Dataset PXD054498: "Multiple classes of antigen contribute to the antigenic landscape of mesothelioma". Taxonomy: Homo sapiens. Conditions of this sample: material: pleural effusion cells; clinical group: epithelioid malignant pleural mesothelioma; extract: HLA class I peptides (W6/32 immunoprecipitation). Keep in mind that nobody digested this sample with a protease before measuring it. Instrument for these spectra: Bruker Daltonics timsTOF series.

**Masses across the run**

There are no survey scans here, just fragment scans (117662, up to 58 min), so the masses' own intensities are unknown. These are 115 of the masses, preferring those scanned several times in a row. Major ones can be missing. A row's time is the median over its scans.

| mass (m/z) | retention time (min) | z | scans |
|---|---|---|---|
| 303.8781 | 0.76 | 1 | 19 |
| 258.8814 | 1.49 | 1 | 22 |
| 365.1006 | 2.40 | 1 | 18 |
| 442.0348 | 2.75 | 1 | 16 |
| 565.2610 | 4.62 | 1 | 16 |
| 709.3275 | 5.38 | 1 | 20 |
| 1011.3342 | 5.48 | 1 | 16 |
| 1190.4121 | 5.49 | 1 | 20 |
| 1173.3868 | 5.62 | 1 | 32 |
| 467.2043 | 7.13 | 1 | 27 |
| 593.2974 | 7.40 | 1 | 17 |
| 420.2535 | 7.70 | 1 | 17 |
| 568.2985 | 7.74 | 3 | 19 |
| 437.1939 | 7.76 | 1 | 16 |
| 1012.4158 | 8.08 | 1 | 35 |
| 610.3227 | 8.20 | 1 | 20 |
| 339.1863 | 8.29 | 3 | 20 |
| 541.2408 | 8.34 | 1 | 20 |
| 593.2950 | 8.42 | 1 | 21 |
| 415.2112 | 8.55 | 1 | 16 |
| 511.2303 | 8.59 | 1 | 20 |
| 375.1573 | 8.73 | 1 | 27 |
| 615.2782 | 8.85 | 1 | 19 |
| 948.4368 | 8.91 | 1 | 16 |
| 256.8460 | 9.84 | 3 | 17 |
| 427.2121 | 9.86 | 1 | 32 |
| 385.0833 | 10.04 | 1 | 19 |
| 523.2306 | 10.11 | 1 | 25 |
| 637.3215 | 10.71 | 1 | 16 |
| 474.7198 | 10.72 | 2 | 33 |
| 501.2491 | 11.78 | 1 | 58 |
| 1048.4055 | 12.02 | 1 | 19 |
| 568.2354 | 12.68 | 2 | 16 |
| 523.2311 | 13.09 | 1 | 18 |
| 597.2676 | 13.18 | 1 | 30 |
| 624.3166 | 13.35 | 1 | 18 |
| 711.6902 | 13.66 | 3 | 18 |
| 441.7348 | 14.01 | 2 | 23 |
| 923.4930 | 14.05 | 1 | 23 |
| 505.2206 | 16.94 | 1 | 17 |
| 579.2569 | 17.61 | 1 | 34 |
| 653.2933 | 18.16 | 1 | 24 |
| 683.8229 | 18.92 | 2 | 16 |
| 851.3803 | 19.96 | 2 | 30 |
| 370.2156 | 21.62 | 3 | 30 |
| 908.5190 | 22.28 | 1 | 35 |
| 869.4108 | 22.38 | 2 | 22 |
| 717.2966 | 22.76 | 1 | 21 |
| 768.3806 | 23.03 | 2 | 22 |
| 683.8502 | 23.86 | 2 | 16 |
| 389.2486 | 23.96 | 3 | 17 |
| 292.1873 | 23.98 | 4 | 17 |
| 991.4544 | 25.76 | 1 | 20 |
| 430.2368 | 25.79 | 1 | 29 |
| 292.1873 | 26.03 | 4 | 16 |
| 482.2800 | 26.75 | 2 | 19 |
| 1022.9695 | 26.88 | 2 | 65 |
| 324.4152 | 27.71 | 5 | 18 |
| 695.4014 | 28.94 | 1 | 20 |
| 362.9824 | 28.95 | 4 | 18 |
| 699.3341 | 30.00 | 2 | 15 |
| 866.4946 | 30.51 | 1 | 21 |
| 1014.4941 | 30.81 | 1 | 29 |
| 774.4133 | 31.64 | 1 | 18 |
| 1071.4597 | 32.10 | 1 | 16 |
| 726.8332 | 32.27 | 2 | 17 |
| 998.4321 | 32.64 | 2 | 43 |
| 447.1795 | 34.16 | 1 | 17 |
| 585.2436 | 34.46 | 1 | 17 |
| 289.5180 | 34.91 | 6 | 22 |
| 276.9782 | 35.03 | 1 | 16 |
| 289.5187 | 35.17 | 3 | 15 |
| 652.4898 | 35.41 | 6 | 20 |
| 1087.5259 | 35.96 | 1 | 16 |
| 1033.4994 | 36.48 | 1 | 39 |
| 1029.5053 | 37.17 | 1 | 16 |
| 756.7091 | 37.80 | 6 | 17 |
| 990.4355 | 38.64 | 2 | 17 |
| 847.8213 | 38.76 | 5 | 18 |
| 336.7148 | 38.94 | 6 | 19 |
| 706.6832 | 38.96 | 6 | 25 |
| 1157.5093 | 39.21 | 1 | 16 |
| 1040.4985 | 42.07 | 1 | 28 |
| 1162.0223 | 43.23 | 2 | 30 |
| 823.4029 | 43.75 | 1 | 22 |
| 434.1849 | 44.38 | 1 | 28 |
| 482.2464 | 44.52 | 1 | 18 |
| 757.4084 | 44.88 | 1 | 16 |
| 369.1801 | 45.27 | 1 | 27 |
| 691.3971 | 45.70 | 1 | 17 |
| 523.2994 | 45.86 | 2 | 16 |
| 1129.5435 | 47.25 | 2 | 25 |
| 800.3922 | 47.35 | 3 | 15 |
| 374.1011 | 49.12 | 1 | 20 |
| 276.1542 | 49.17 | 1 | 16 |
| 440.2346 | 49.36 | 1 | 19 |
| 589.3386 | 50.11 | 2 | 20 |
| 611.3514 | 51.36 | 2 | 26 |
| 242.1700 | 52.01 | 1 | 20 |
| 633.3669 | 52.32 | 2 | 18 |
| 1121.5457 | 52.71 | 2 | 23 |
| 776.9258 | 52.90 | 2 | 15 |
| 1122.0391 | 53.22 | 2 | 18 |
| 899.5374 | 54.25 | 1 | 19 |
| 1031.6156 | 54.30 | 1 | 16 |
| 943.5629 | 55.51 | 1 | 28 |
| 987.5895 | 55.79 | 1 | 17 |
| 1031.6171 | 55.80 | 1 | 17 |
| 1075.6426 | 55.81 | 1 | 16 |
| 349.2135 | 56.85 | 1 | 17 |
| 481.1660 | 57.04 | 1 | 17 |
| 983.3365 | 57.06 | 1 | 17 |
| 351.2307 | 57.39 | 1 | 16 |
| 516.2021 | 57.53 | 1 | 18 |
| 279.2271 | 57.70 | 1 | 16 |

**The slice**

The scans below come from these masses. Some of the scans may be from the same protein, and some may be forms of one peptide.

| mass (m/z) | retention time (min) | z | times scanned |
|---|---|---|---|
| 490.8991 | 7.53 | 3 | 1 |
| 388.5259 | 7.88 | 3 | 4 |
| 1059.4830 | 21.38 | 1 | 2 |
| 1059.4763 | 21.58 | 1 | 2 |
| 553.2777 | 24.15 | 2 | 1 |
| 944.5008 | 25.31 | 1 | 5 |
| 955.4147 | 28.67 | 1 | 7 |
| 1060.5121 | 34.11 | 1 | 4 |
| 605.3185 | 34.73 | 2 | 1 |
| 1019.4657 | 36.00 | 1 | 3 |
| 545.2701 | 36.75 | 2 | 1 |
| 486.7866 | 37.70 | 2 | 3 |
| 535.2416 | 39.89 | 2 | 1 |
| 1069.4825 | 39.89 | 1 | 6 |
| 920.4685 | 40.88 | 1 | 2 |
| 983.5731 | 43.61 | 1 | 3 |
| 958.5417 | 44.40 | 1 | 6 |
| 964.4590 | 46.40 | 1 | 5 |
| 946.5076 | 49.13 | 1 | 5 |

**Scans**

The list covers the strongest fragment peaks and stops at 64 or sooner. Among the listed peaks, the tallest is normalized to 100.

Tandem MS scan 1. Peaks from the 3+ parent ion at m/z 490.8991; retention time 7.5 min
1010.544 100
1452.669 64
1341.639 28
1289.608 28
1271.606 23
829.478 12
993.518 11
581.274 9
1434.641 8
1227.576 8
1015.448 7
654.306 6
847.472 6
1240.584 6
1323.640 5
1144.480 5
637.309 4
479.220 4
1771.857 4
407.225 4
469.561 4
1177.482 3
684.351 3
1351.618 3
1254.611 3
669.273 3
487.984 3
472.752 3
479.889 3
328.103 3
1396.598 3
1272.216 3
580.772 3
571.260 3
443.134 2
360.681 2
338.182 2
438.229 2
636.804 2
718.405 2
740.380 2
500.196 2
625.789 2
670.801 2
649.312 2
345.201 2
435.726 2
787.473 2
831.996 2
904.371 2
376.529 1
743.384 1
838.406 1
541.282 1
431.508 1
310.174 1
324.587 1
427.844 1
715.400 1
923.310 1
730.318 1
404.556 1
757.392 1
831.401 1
Identified fragments: {"y2 +KY": 310.174, "y3 +Q": 438.229, "y5 +RY": 757.392, "y7 +PR": 1010.544, "y9 +DD": 1240.584, "y10 +T": 1341.639, "b10": 1289.608, "y7-NH3": 993.518, "y10-H2O": 1323.640, "b4-H2O": 443.134, "b8-H2O": 1015.448, "b9-NH3": 1144.480, "b10-H2O": 1271.606, "b10-NH3^2+": 636.804, "int PRRYQK": 829.478}
Possible identities:
* ETDDPRRYQKY (almost certain, 99%)

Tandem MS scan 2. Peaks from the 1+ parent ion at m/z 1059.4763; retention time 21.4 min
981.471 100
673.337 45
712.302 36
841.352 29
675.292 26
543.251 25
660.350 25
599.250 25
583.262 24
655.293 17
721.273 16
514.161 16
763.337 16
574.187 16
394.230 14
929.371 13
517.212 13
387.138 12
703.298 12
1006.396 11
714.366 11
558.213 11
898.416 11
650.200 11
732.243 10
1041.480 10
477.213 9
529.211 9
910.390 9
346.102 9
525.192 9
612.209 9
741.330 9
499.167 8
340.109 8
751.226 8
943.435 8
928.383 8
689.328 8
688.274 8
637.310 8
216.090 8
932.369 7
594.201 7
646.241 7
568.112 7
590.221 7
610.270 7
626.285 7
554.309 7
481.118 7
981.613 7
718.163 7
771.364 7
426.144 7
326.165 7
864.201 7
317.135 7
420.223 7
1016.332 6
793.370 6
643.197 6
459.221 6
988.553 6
Identified fragments: {"y4": 477.213, "y6 +PV": 673.337, "b4": 387.138, "b6 +PV": 583.262, "b7 +E": 712.302, "b8 +E": 841.352, "b9 +S": 928.383, "b9-H2O": 910.390, "parent-H2O": 1041.480, "int EPV": 326.165}
Possible identities:
* GEAEPVEESL (almost certain, 99%)

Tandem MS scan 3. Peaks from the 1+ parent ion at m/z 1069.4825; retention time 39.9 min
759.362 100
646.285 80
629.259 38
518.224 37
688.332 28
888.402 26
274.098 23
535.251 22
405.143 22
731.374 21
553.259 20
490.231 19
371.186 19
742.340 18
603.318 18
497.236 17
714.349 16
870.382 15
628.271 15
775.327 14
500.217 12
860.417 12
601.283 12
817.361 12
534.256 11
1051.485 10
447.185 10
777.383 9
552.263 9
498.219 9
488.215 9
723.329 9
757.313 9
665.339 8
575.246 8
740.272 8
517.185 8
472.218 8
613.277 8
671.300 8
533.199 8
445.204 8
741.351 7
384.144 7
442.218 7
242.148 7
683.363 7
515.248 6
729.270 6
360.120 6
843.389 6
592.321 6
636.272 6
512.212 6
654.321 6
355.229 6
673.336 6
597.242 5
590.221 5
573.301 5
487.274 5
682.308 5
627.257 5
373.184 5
Identified fragments: {"y4": 552.263, "y5 +L": 665.339, "b3 +ASD": 274.098, "b4 +M": 405.143, "b5 +L": 518.224, "b6 +Q": 646.285, "b7 +L": 759.362, "b8 +E": 888.402, "y4-H2O": 534.256, "y4-NH3": 535.251, "b5-H2O": 500.217, "b6-H2O": 628.271, "b6-NH3": 629.259, "b7-H2O": 741.351, "b7-NH3": 742.340, "b8-H2O": 870.382, "a5": 490.231, "a7": 731.374, "a8": 860.417, "parent-H2O": 1051.485, "int LQ": 242.148, "int LQL": 355.229, "int QLE": 371.186, "int MLQ": 373.184, "int SDML": 447.185, "int DMLQ": 488.215}
Possible identities:
* ASDMLQLEY (almost certain, 99%)

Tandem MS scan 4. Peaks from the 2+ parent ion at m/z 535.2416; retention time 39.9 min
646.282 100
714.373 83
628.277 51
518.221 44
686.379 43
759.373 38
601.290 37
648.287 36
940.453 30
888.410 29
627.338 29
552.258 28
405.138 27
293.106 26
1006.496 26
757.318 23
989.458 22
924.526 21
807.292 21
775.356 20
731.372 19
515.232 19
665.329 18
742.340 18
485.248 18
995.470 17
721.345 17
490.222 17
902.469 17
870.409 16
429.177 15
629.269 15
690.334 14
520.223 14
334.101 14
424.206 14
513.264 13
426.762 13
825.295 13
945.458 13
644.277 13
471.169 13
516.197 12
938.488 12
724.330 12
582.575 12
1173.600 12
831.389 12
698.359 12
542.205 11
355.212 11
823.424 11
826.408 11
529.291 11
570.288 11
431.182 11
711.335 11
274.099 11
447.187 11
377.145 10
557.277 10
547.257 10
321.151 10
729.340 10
Same neutral mass as scan 3, at another charge and at about the same time. Recurring here: scan 3's b3, b4, b5, b6, b7, b8, y4 and y5.
Identified fragments: {"y3 +LEY": 424.206, "y4 +Q": 552.258, "y5 +L": 665.329, "b3 +ASD": 274.099, "b4 +M": 405.138, "b5 +L": 518.221, "b6 +Q": 646.282, "b7 +L": 759.373, "b8 +E": 888.410, "y2-H2O": 293.106, "b6-H2O": 628.277, "b6-NH3": 629.269, "b7-NH3": 742.340, "b8-H2O": 870.409, "a4": 377.145, "a5": 490.222, "a7": 731.372, "int SDM": 334.101, "int SDML": 447.187}
Possible identities:
* ASDMLQLEY (almost certain, 99%)

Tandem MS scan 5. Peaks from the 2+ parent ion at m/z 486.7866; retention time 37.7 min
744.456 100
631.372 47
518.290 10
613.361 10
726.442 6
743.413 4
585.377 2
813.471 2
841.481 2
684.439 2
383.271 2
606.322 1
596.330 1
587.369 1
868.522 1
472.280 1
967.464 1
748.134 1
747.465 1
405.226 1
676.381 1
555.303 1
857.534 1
Identified fragments: {"y4": 518.290, "y5 +I": 631.372, "y6 +L": 744.456, "y7 +I": 857.534, "y5-H2O": 613.361, "y6-H2O": 726.442, "int LIR": 383.271}
Possible identities:
* DILIRTEL (almost certain, 99%)

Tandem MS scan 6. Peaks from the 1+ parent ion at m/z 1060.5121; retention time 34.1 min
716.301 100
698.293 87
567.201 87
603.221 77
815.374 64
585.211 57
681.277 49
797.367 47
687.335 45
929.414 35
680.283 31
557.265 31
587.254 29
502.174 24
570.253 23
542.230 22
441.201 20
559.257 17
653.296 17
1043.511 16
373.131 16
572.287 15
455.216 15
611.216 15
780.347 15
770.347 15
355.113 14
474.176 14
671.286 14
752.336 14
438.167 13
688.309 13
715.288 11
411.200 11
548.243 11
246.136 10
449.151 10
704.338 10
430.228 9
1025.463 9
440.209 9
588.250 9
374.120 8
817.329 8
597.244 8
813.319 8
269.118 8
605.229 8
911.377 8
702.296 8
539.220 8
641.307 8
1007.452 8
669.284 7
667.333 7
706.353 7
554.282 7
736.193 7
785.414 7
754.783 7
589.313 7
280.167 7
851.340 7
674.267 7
Identified fragments: {"b3 +EED": 374.120, "b4 +Q": 502.174, "b5 +T": 603.221, "b6 +L": 716.301, "b7 +V": 815.374, "b8 +N": 929.414, "b5-H2O": 585.211, "b6-H2O": 698.293, "b7-H2O": 797.367, "a4": 474.176, "a6": 688.309, "int EDQ": 373.131}
Possible identities:
* EEDQTLVNL (almost certain, 99%)

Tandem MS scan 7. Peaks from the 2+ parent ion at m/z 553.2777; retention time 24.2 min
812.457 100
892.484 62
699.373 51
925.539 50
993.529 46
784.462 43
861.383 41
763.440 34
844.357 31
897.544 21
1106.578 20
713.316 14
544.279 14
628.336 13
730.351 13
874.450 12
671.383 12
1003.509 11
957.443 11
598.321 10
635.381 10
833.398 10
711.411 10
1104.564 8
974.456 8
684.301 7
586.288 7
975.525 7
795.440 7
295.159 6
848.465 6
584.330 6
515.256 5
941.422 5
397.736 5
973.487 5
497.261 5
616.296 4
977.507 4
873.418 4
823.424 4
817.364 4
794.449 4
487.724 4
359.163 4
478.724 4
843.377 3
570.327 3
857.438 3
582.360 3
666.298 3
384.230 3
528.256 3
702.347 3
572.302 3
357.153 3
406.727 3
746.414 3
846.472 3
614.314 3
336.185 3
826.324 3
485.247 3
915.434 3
Identified fragments: {"y7": 848.465, "y8 +E": 977.507, "b3 +QET": 359.163, "b4 +R": 515.256, "b5 +T": 616.296, "b6 +N": 730.351, "b7 +M": 861.383, "b8 +L": 974.456, "b8^2+": 487.724, "b4-H2O": 497.261, "b6-NH3": 713.316, "b6-NH3^2+": 357.153, "b7-H2O": 843.377, "b7-NH3": 844.357, "b8-NH3": 957.443, "b8-H2O^2+": 478.724, "a6": 702.347, "a7": 833.398, "parent-H2O^2+": 544.279}
Possible identities:
* QETRTNMLL (almost certain, 99%)
Further peaks fit a co-eluting peptide: LTEQRALLY, charge 2, m/z 553.81; its peaks: y2 295.159, b5 628.336, y5 635.381, b6 699.373, y6 763.440, b7 812.457, y7 892.484, b8 925.539, y8 993.529

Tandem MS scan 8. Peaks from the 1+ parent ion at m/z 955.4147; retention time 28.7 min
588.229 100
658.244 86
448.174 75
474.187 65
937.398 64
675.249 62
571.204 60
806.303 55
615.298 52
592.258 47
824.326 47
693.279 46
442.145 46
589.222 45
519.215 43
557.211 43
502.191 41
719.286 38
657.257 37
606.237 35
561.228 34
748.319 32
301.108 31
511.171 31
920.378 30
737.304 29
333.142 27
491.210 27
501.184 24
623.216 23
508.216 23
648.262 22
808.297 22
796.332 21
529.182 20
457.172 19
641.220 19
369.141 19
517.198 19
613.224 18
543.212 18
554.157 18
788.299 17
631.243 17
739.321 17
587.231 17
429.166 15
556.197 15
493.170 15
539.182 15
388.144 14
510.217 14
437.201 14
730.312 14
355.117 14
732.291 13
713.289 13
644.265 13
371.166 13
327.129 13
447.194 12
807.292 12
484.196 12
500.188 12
Identified fragments: {"y4": 437.201, "y7 +NDA": 737.304, "b3 +FAN": 333.142, "b4 +D": 448.174, "b5 +A": 519.215, "b6 +S": 606.237, "b7 +S": 693.279, "b8 +M": 824.326, "y7-H2O": 719.286, "b5-NH3": 502.191, "b6-H2O": 588.229, "b6-NH3": 589.222, "b7-H2O": 675.249, "b8-H2O": 806.303, "b8-NH3": 807.292, "parent-H2O": 937.398, "int AND": 301.108, "int NDAS": 388.144}
Possible identities:
* FANDASSML (almost certain, 99%)

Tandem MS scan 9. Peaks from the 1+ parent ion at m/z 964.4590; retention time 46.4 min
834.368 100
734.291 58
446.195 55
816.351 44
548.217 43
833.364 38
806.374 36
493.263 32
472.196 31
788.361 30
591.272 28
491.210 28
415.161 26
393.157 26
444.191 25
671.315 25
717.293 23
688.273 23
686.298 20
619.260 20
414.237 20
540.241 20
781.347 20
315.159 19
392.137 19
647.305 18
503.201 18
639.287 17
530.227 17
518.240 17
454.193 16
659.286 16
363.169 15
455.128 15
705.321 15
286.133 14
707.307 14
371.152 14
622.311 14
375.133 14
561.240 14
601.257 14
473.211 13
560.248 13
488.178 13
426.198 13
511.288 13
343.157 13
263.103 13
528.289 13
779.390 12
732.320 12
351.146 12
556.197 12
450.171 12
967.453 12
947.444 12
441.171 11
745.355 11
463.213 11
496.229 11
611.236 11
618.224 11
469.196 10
Identified fragments: {"y4": 493.263, "y5 +E": 622.311, "b4": 343.157, "b5 +E": 472.196, "b6 +F": 619.260, "b7 +D": 734.291, "b8 +V": 833.364, "b5-H2O": 454.193, "b6-H2O": 601.257, "a4": 315.159, "a6": 591.272, "parent-NH3": 947.444}
Possible identities:
* GEGVEFDVL (almost certain, 99%)

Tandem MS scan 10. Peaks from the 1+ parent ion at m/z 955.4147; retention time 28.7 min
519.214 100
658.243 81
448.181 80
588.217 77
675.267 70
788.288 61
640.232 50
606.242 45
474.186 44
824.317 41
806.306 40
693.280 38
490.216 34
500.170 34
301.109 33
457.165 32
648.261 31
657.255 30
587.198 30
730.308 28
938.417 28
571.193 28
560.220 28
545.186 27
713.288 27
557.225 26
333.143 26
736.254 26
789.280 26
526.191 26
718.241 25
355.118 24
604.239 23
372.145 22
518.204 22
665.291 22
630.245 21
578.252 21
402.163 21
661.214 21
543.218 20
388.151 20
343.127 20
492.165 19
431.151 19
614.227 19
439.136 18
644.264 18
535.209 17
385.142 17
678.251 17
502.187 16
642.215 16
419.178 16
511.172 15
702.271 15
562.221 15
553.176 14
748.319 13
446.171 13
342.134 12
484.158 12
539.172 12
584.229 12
Same precursor as scan 8 and at about the same time. Shared peaks include scan 8's b3, b4, b5, b6, b7 and b8.
Identified fragments: {"b3 +FAN": 333.143, "b4 +D": 448.181, "b5 +A": 519.214, "b6 +S": 606.242, "b7 +S": 693.280, "b8 +M": 824.317, "y4-H2O": 419.178, "y5-H2O": 490.216, "b4-NH3": 431.151, "b5-NH3": 502.187, "b6-H2O": 588.217, "b7-H2O": 675.267, "b8-H2O": 806.306, "a6": 578.252, "a7": 665.291, "int AND": 301.109, "int ANDA": 372.145}
Possible identities:
* FANDASSML (almost certain, 99%)

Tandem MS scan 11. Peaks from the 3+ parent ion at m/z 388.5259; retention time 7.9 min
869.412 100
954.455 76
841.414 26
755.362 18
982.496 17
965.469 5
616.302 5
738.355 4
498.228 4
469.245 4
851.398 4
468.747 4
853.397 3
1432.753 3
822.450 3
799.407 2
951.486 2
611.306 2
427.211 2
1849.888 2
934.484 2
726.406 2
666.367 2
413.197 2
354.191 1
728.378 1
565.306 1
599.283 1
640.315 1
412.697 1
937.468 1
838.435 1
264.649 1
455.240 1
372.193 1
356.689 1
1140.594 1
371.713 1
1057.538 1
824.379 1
Identified fragments: {"y4": 565.306, "y5 +T": 666.367, "y6 +R": 822.450, "y7 +E": 951.486, "b4": 498.228, "b5 +T": 599.283, "b6 +R": 755.362, "b8 +QV": 982.496, "y7-NH3": 934.484, "b6-NH3": 738.355, "b8-NH3": 965.469}
Possible identities:
* DPERTRQVY (highly likely, 90%)

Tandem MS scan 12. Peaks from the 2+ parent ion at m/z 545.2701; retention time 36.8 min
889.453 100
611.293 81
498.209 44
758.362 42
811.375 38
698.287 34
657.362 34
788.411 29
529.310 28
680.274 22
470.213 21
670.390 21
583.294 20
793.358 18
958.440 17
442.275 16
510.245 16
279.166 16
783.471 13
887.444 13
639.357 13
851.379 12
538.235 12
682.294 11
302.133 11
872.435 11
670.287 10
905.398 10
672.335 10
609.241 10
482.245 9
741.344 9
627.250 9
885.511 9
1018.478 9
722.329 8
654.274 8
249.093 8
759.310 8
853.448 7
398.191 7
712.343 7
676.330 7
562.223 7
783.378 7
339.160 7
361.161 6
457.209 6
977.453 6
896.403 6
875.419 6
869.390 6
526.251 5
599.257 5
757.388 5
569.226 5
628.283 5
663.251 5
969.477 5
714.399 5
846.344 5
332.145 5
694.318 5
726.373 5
Identified fragments: {"y2 +FL": 279.166, "y4 +HI": 529.310, "y5 +Q": 657.362, "y6 +M": 788.411, "y7 +T": 889.453, "y8 +E": 1018.478, "b3 +AET": 302.133, "b6 +MQH": 698.287, "b7 +I": 811.375, "b8 +F": 958.440, "y7-NH3": 872.435, "b6-H2O": 680.274, "b7-H2O": 793.358, "a6": 670.287, "a7": 783.378, "int TMQH": 498.209, "int MQHI": 510.245}
Possible identities:
* AETMQHIFL (almost certain, 99%)

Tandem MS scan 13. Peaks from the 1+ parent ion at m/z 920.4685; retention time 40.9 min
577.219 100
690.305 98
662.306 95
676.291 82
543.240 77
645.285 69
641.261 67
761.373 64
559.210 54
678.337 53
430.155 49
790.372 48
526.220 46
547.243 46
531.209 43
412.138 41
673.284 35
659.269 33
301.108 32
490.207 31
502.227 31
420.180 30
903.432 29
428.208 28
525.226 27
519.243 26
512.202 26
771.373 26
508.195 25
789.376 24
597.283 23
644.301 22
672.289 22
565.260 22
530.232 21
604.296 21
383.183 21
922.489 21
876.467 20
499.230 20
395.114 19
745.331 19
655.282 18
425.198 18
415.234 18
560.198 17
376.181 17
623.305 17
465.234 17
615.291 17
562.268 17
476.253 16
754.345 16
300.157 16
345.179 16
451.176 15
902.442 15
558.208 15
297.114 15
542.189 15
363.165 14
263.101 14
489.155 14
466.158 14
Identified fragments: {"y6": 678.337, "b3 +IEG": 300.157, "b4 +Q": 428.208, "b5 +D": 543.240, "b6 +F": 690.305, "b7 +V": 789.376, "y5-NH3": 604.296, "y7-NH3": 790.372, "b5-H2O": 525.226, "b5-NH3": 526.220, "b6-H2O": 672.289, "b6-NH3": 673.284, "b7-H2O": 771.373, "a6": 662.306, "a7": 761.373, "parent-H2O": 902.442, "parent-NH3": 903.432, "int GQD": 301.108, "int EGQD": 430.155}
Possible identities:
* IEGQDFVL (almost certain, 99%)

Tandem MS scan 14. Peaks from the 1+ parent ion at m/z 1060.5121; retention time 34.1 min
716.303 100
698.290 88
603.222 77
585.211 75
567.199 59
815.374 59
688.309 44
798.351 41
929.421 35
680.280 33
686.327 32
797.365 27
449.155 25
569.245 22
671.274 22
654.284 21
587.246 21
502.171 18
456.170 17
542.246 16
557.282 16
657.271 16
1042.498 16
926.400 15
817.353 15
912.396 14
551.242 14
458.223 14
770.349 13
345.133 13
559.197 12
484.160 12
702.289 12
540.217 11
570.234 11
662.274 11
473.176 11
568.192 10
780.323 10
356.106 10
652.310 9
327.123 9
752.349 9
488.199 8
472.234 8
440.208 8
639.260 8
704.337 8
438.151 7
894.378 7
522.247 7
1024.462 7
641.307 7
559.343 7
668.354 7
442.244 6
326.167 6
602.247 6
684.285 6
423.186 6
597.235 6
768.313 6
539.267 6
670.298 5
The same precursor as scan 6 and at about the same time. Recurring here: that scan's b4, b5, b6, b7 and b8.
Identified fragments: {"y5": 559.343, "b4": 502.171, "b5 +T": 603.222, "b6 +L": 716.303, "b7 +V": 815.374, "b8 +N": 929.421, "b4-H2O": 484.160, "b5-H2O": 585.211, "b6-H2O": 698.290, "b7-H2O": 797.365, "b7-NH3": 798.351, "b8-NH3": 912.396, "a6": 688.309, "parent-H2O": 1042.498, "int DQT-H2O": 327.123, "int DQT": 345.133, "int DQTL": 458.223}
Possible identities:
* EEDQTLVNL (almost certain, 99%)

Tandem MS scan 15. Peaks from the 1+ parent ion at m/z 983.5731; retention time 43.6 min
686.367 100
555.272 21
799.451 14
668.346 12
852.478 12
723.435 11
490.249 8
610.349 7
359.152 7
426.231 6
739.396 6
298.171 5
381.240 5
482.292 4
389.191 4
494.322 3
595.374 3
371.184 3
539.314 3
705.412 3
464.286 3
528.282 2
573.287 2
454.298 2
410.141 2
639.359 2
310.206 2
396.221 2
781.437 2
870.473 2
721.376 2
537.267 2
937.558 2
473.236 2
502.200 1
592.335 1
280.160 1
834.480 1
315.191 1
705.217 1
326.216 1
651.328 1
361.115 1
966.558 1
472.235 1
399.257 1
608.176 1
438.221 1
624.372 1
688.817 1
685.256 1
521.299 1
Identified fragments: {"y3 +QEL": 389.191, "y4 +T": 490.249, "y6 +PV": 686.367, "y7 +I": 799.451, "y8 +A": 870.473, "b5": 494.322, "b6 +T": 595.374, "b7 +Q": 723.435, "b8 +E": 852.478, "y3-H2O": 371.184, "y4-H2O": 472.235, "y6-H2O": 668.346, "y7-H2O": 781.437, "b7-H2O": 705.412, "b8-H2O": 834.480, "parent-NH3": 966.558, "int PVT-H2O": 280.160, "int PVT": 298.171, "int IPV": 310.206, "int TQE": 359.152, "int PVTQ": 426.231, "int PVTQE": 555.272}
Possible identities:
* IAIPVTQEL (more likely than not, 75%)
* AIPVTQELI (less likely, 25%)

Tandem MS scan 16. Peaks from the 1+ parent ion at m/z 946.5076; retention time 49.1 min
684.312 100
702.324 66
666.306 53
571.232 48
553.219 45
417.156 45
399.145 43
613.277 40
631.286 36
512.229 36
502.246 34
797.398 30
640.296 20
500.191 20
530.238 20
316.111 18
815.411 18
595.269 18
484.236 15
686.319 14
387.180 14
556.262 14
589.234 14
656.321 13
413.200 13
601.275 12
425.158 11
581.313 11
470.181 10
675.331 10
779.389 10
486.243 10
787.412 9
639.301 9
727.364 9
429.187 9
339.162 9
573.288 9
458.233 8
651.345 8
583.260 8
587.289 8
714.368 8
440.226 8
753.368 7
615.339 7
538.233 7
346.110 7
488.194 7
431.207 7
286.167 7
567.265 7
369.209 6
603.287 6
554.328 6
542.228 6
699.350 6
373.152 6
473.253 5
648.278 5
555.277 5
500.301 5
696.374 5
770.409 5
Identified fragments: {"b3 +AED": 316.111, "b4 +T": 417.156, "b5 +I": 530.238, "b6 +T": 631.286, "b7 +A": 702.324, "b8 +L": 815.411, "b4-H2O": 399.145, "b5-H2O": 512.229, "b6-H2O": 613.277, "b7-H2O": 684.312, "b8-H2O": 797.398, "a5": 502.246, "a6": 603.287, "a8": 787.412, "int DTIT": 431.207}
Possible identities:
* AEDTITALL (almost certain, 99%)

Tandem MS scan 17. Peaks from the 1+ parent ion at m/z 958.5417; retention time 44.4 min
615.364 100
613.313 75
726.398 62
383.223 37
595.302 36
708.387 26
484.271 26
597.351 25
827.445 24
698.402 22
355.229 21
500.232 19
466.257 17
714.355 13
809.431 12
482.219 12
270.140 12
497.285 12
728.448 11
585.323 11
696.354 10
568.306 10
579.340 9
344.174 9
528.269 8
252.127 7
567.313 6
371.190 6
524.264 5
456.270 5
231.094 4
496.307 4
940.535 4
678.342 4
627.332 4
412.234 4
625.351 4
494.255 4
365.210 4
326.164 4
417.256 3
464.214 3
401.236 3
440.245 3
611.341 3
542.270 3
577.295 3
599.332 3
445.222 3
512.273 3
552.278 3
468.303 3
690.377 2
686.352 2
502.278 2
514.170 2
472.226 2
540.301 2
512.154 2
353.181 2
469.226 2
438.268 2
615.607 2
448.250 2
Identified fragments: {"y4": 417.256, "y6 +PT": 615.364, "y7 +I": 728.448, "b2 +TE": 231.094, "b3 +I": 344.174, "b5 +PT": 542.270, "b6 +A": 613.313, "b7 +I": 726.398, "b8 +T": 827.445, "y6-H2O": 597.351, "b5-H2O": 524.264, "b6-H2O": 595.302, "b7-H2O": 708.387, "b8-H2O": 809.431, "a6": 585.323, "a7": 698.402, "parent-H2O": 940.535, "int PTA-H2O": 252.127, "int PTA": 270.140, "int IPTA": 383.223, "int PTAIT": 484.271}
Possible identities:
* TEIPTAITI (almost certain, 99%)

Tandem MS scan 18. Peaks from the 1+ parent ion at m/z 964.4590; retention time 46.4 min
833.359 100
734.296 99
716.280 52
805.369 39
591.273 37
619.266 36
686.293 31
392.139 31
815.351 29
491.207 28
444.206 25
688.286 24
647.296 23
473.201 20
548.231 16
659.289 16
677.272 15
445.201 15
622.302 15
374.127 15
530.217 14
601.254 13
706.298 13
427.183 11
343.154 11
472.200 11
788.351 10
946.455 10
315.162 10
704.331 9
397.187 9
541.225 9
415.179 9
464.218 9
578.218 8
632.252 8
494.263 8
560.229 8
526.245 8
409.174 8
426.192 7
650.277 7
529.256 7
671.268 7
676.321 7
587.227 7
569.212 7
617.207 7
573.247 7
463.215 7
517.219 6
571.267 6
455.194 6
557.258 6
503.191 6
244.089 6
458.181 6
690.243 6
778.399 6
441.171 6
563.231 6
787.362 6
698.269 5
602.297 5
Same precursor as scan 9 and at about the same time. Recurring here: scan 9's b4, b5, b6, b7, b8 and y5.
Identified fragments: {"y5": 622.302, "y7 +GV": 778.399, "b3 +GEG": 244.089, "b4 +V": 343.154, "b5 +E": 472.200, "b6 +F": 619.266, "b7 +D": 734.296, "b8 +V": 833.359, "b6-H2O": 601.254, "b7-H2O": 716.280, "b8-H2O": 815.351, "a4": 315.162, "a5": 444.206, "a6": 591.273, "a7": 706.298, "a8": 805.369, "parent-H2O": 946.455, "int EFD-H2O": 374.127, "int EFD": 392.139, "int EGVE": 415.179, "int VEFD": 491.207}
Possible identities:
* GEGVEFDVL (almost certain, 99%)

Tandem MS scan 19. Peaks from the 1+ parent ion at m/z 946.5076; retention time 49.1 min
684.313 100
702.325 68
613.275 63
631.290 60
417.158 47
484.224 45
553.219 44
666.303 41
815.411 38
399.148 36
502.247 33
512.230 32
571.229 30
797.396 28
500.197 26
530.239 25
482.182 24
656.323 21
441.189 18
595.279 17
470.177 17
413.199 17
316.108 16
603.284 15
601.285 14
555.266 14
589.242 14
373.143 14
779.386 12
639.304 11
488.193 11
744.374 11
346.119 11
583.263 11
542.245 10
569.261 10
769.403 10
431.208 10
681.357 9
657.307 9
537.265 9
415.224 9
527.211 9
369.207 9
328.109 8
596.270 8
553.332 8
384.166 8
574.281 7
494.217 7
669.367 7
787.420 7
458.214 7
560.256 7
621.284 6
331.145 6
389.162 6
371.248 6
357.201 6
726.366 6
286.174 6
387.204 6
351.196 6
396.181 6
The same precursor as scan 16 and at about the same time. The peaks in common include scan 16's b3, b4, b5, b6, b7 and b8.
Identified fragments: {"b3 +AED": 316.108, "b4 +T": 417.158, "b5 +I": 530.239, "b6 +T": 631.290, "b7 +A": 702.325, "b8 +L": 815.411, "b4-H2O": 399.148, "b5-H2O": 512.230, "b6-H2O": 613.275, "b7-H2O": 684.313, "b8-H2O": 797.396, "a4": 389.162, "a5": 502.247, "a8": 787.420, "int ITA": 286.174, "int EDT-H2O": 328.109, "int EDT": 346.119, "int DTIT": 431.208}
Possible identities:
* AEDTITALL (almost certain, 99%)

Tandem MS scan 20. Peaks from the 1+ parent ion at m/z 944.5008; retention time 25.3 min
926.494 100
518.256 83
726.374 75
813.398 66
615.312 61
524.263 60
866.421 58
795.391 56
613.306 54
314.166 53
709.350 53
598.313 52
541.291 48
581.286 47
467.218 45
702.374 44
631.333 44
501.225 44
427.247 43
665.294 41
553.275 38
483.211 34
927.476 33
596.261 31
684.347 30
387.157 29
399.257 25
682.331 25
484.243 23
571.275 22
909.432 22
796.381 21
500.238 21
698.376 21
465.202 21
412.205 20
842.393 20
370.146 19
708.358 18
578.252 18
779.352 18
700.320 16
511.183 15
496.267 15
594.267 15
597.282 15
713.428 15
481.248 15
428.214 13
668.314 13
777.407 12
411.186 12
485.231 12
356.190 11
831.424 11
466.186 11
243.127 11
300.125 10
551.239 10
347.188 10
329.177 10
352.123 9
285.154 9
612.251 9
Identified fragments: {"y3 +QSL": 347.188, "y5 +NG": 518.256, "y6 +I": 631.333, "y7 +A": 702.374, "y8 +E": 831.424, "b2 +IE": 243.127, "b3 +A": 314.166, "b4 +I": 427.247, "b5 +N": 541.291, "b6 +G": 598.313, "b7 +Q": 726.374, "b8 +S": 813.398, "y3-H2O": 329.177, "y5-H2O": 500.238, "y5-NH3": 501.225, "y6-H2O": 613.306, "y7-H2O": 684.347, "b5-NH3": 524.263, "b6-NH3": 581.286, "b7-H2O": 708.358, "b7-NH3": 709.350, "b8-H2O": 795.391, "b8-NH3": 796.381, "a4": 399.257, "a7": 698.376, "parent-H2O": 926.494, "parent-NH3": 927.476, "int ING": 285.154, "int NGQ": 300.125, "int AING": 356.190, "int NGQS": 387.157, "int EAIN": 428.214}
Possible identities:
* IEAINGQSL (almost certain, 99%)

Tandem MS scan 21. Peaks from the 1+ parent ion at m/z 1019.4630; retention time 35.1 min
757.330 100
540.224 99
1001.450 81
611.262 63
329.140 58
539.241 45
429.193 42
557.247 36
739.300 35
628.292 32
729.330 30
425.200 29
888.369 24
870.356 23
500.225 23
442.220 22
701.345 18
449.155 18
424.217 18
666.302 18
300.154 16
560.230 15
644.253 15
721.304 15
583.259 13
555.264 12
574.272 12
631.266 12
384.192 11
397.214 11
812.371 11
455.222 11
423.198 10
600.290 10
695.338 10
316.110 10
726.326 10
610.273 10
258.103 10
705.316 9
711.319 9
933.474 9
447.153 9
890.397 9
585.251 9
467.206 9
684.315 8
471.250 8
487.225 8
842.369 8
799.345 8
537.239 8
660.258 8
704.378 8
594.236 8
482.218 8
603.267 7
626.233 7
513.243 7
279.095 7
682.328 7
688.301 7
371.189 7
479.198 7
Identified fragments: {"b2 +QE": 258.103, "b3 +A": 329.140, "b4 +L": 442.220, "b5 +D": 557.247, "b6 +A": 628.292, "b7 +E": 757.330, "b8 +M": 888.369, "y5-H2O": 560.230, "b4-H2O": 424.217, "b4-NH3": 425.200, "b5-H2O": 539.241, "b5-NH3": 540.224, "b6-H2O": 610.273, "b6-NH3": 611.262, "b7-H2O": 739.300, "b8-H2O": 870.356, "a6": 600.290, "a7": 729.330, "parent-H2O": 1001.450, "int ALD": 300.154, "int DAE": 316.110, "int ALDA": 371.189, "int EALD": 429.193, "int DAEM": 447.153}
Possible identities:
* QEALDAEML (almost certain, 99%)

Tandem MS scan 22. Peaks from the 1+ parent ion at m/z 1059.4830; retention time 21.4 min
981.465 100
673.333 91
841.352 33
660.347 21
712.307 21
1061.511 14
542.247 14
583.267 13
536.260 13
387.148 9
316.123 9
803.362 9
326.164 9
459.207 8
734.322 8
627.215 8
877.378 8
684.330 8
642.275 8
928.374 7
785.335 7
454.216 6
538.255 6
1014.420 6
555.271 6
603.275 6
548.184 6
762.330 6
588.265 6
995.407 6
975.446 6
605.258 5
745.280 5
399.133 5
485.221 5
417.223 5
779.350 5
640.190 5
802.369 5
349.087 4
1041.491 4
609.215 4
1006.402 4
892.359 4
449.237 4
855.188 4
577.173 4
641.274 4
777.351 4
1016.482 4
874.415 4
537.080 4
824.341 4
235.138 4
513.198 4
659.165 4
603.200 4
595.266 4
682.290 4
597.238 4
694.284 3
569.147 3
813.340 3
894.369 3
The same precursor as scan 2 and at about the same time. Recurring here: that scan's b4, b6, b7, b8, b9 and y6.
Identified fragments: {"y6": 673.333, "y7 +E": 802.369, "b4": 387.148, "b6 +PV": 583.267, "b7 +E": 712.307, "b8 +E": 841.352, "b9 +S": 928.374, "y4-H2O": 459.207, "b7-H2O": 694.284, "a6": 555.271, "int EPV": 326.164, "int PVEES": 542.247}
Possible identities:
* GEAEPVEESL (almost certain, 99%)

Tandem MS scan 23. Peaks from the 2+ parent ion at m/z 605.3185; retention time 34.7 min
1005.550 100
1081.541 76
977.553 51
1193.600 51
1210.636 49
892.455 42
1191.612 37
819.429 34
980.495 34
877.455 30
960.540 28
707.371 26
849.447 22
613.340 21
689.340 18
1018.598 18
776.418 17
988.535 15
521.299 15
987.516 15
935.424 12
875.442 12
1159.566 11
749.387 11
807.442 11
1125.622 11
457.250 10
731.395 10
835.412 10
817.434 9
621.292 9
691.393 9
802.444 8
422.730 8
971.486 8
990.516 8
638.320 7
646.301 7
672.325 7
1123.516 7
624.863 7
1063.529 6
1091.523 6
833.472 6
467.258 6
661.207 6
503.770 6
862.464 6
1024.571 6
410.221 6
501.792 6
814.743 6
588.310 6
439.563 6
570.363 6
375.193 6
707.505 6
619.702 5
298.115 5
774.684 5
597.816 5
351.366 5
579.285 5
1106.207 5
Identified fragments: {"y3 +GLW": 375.193, "y5 +WQ": 689.340, "y6 +K": 817.434, "y7 +Y": 980.495, "y8 +T": 1081.541, "b4": 521.299, "b5 +W": 707.371, "b7 +QG": 892.455, "b8 +L": 1005.550, "y5-NH3": 672.325, "y8-H2O": 1063.529, "b7-NH3": 875.442, "b8-H2O": 987.516, "b8-NH3": 988.535, "a8": 977.553, "int TYKW": 579.285}
Possible identities:
* KTYKWQGLW (almost certain, 99%)

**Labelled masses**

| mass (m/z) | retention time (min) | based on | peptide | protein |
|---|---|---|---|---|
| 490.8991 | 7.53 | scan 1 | ETDDPRRYQKY | OAS1 |
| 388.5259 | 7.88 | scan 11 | DPERTRQVY | - |
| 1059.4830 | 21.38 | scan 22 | GEAEPVEESL | ANKRD11 |
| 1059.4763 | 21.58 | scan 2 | GEAEPVEESL | ANKRD11 |
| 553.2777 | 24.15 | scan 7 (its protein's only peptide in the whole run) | QETRTNMLL | RNF181 (rests on one peptide) |
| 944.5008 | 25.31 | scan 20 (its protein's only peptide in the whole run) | IEAINGQSL | GIPC1 (rests on one peptide) |
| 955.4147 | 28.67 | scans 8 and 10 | FANDASSML | ITPR3 |
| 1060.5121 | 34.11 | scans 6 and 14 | EEDQTLVNL | HNRNPUL2 |
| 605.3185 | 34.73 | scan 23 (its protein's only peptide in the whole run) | KTYKWQGLW | PTDSS2 (rests on one peptide) |
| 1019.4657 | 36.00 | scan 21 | QEALDAEML | HNRNPUL2 |
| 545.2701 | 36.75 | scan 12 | AETMQHIFL | ITPR3 |
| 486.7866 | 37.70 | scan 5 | DILIRTEL | ITPR3 |
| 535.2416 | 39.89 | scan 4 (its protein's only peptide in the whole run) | ASDMLQLEY | KBTBD6 (or a close relative) (rests on one peptide) |
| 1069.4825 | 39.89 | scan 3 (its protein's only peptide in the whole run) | ASDMLQLEY | KBTBD6 (or a close relative) (rests on one peptide) |
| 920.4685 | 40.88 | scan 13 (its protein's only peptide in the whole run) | IEGQDFVL | MYLK (rests on one peptide) |
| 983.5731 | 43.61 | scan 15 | IAIPVTQEL (uncertain) | ITPR3, if the peptide is right |
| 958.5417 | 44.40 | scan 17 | TEIPTAITI | ITPR3 |
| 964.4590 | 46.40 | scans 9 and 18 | GEGVEFDVL | OAS1 |
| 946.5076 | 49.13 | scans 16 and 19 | AEDTITALL | ITPR3 (or a close relative) |

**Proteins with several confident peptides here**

- Scans 1, 9 and 18: 2 peptides of 2'-5'-oligoadenylate synthase 1 (OAS1, P00973). These scans cover residues 142-150 and 355-365 of its 400 residues.
- Scans 5, 8, 10, 12, 16, 17 and 19: 5 peptides of Inositol 1,4,5-trisphosphate-gated calcium channel ITPR3 (ITPR3, Q14573). These scans cover residues 444-452, 591-599, 663-670, 804-812 and 1261-1269 of its 2671 residues. 1 of the peptides could also come from a close relative. Scan 15 may belong here too.
- Scans 6, 14 and 21: 2 peptides of Heterogeneous nuclear ribonucleoprotein U-like protein 2 (HNRNPUL2, Q1KMD3). These scans cover residues 34-42 and 240-248 of its 747 residues.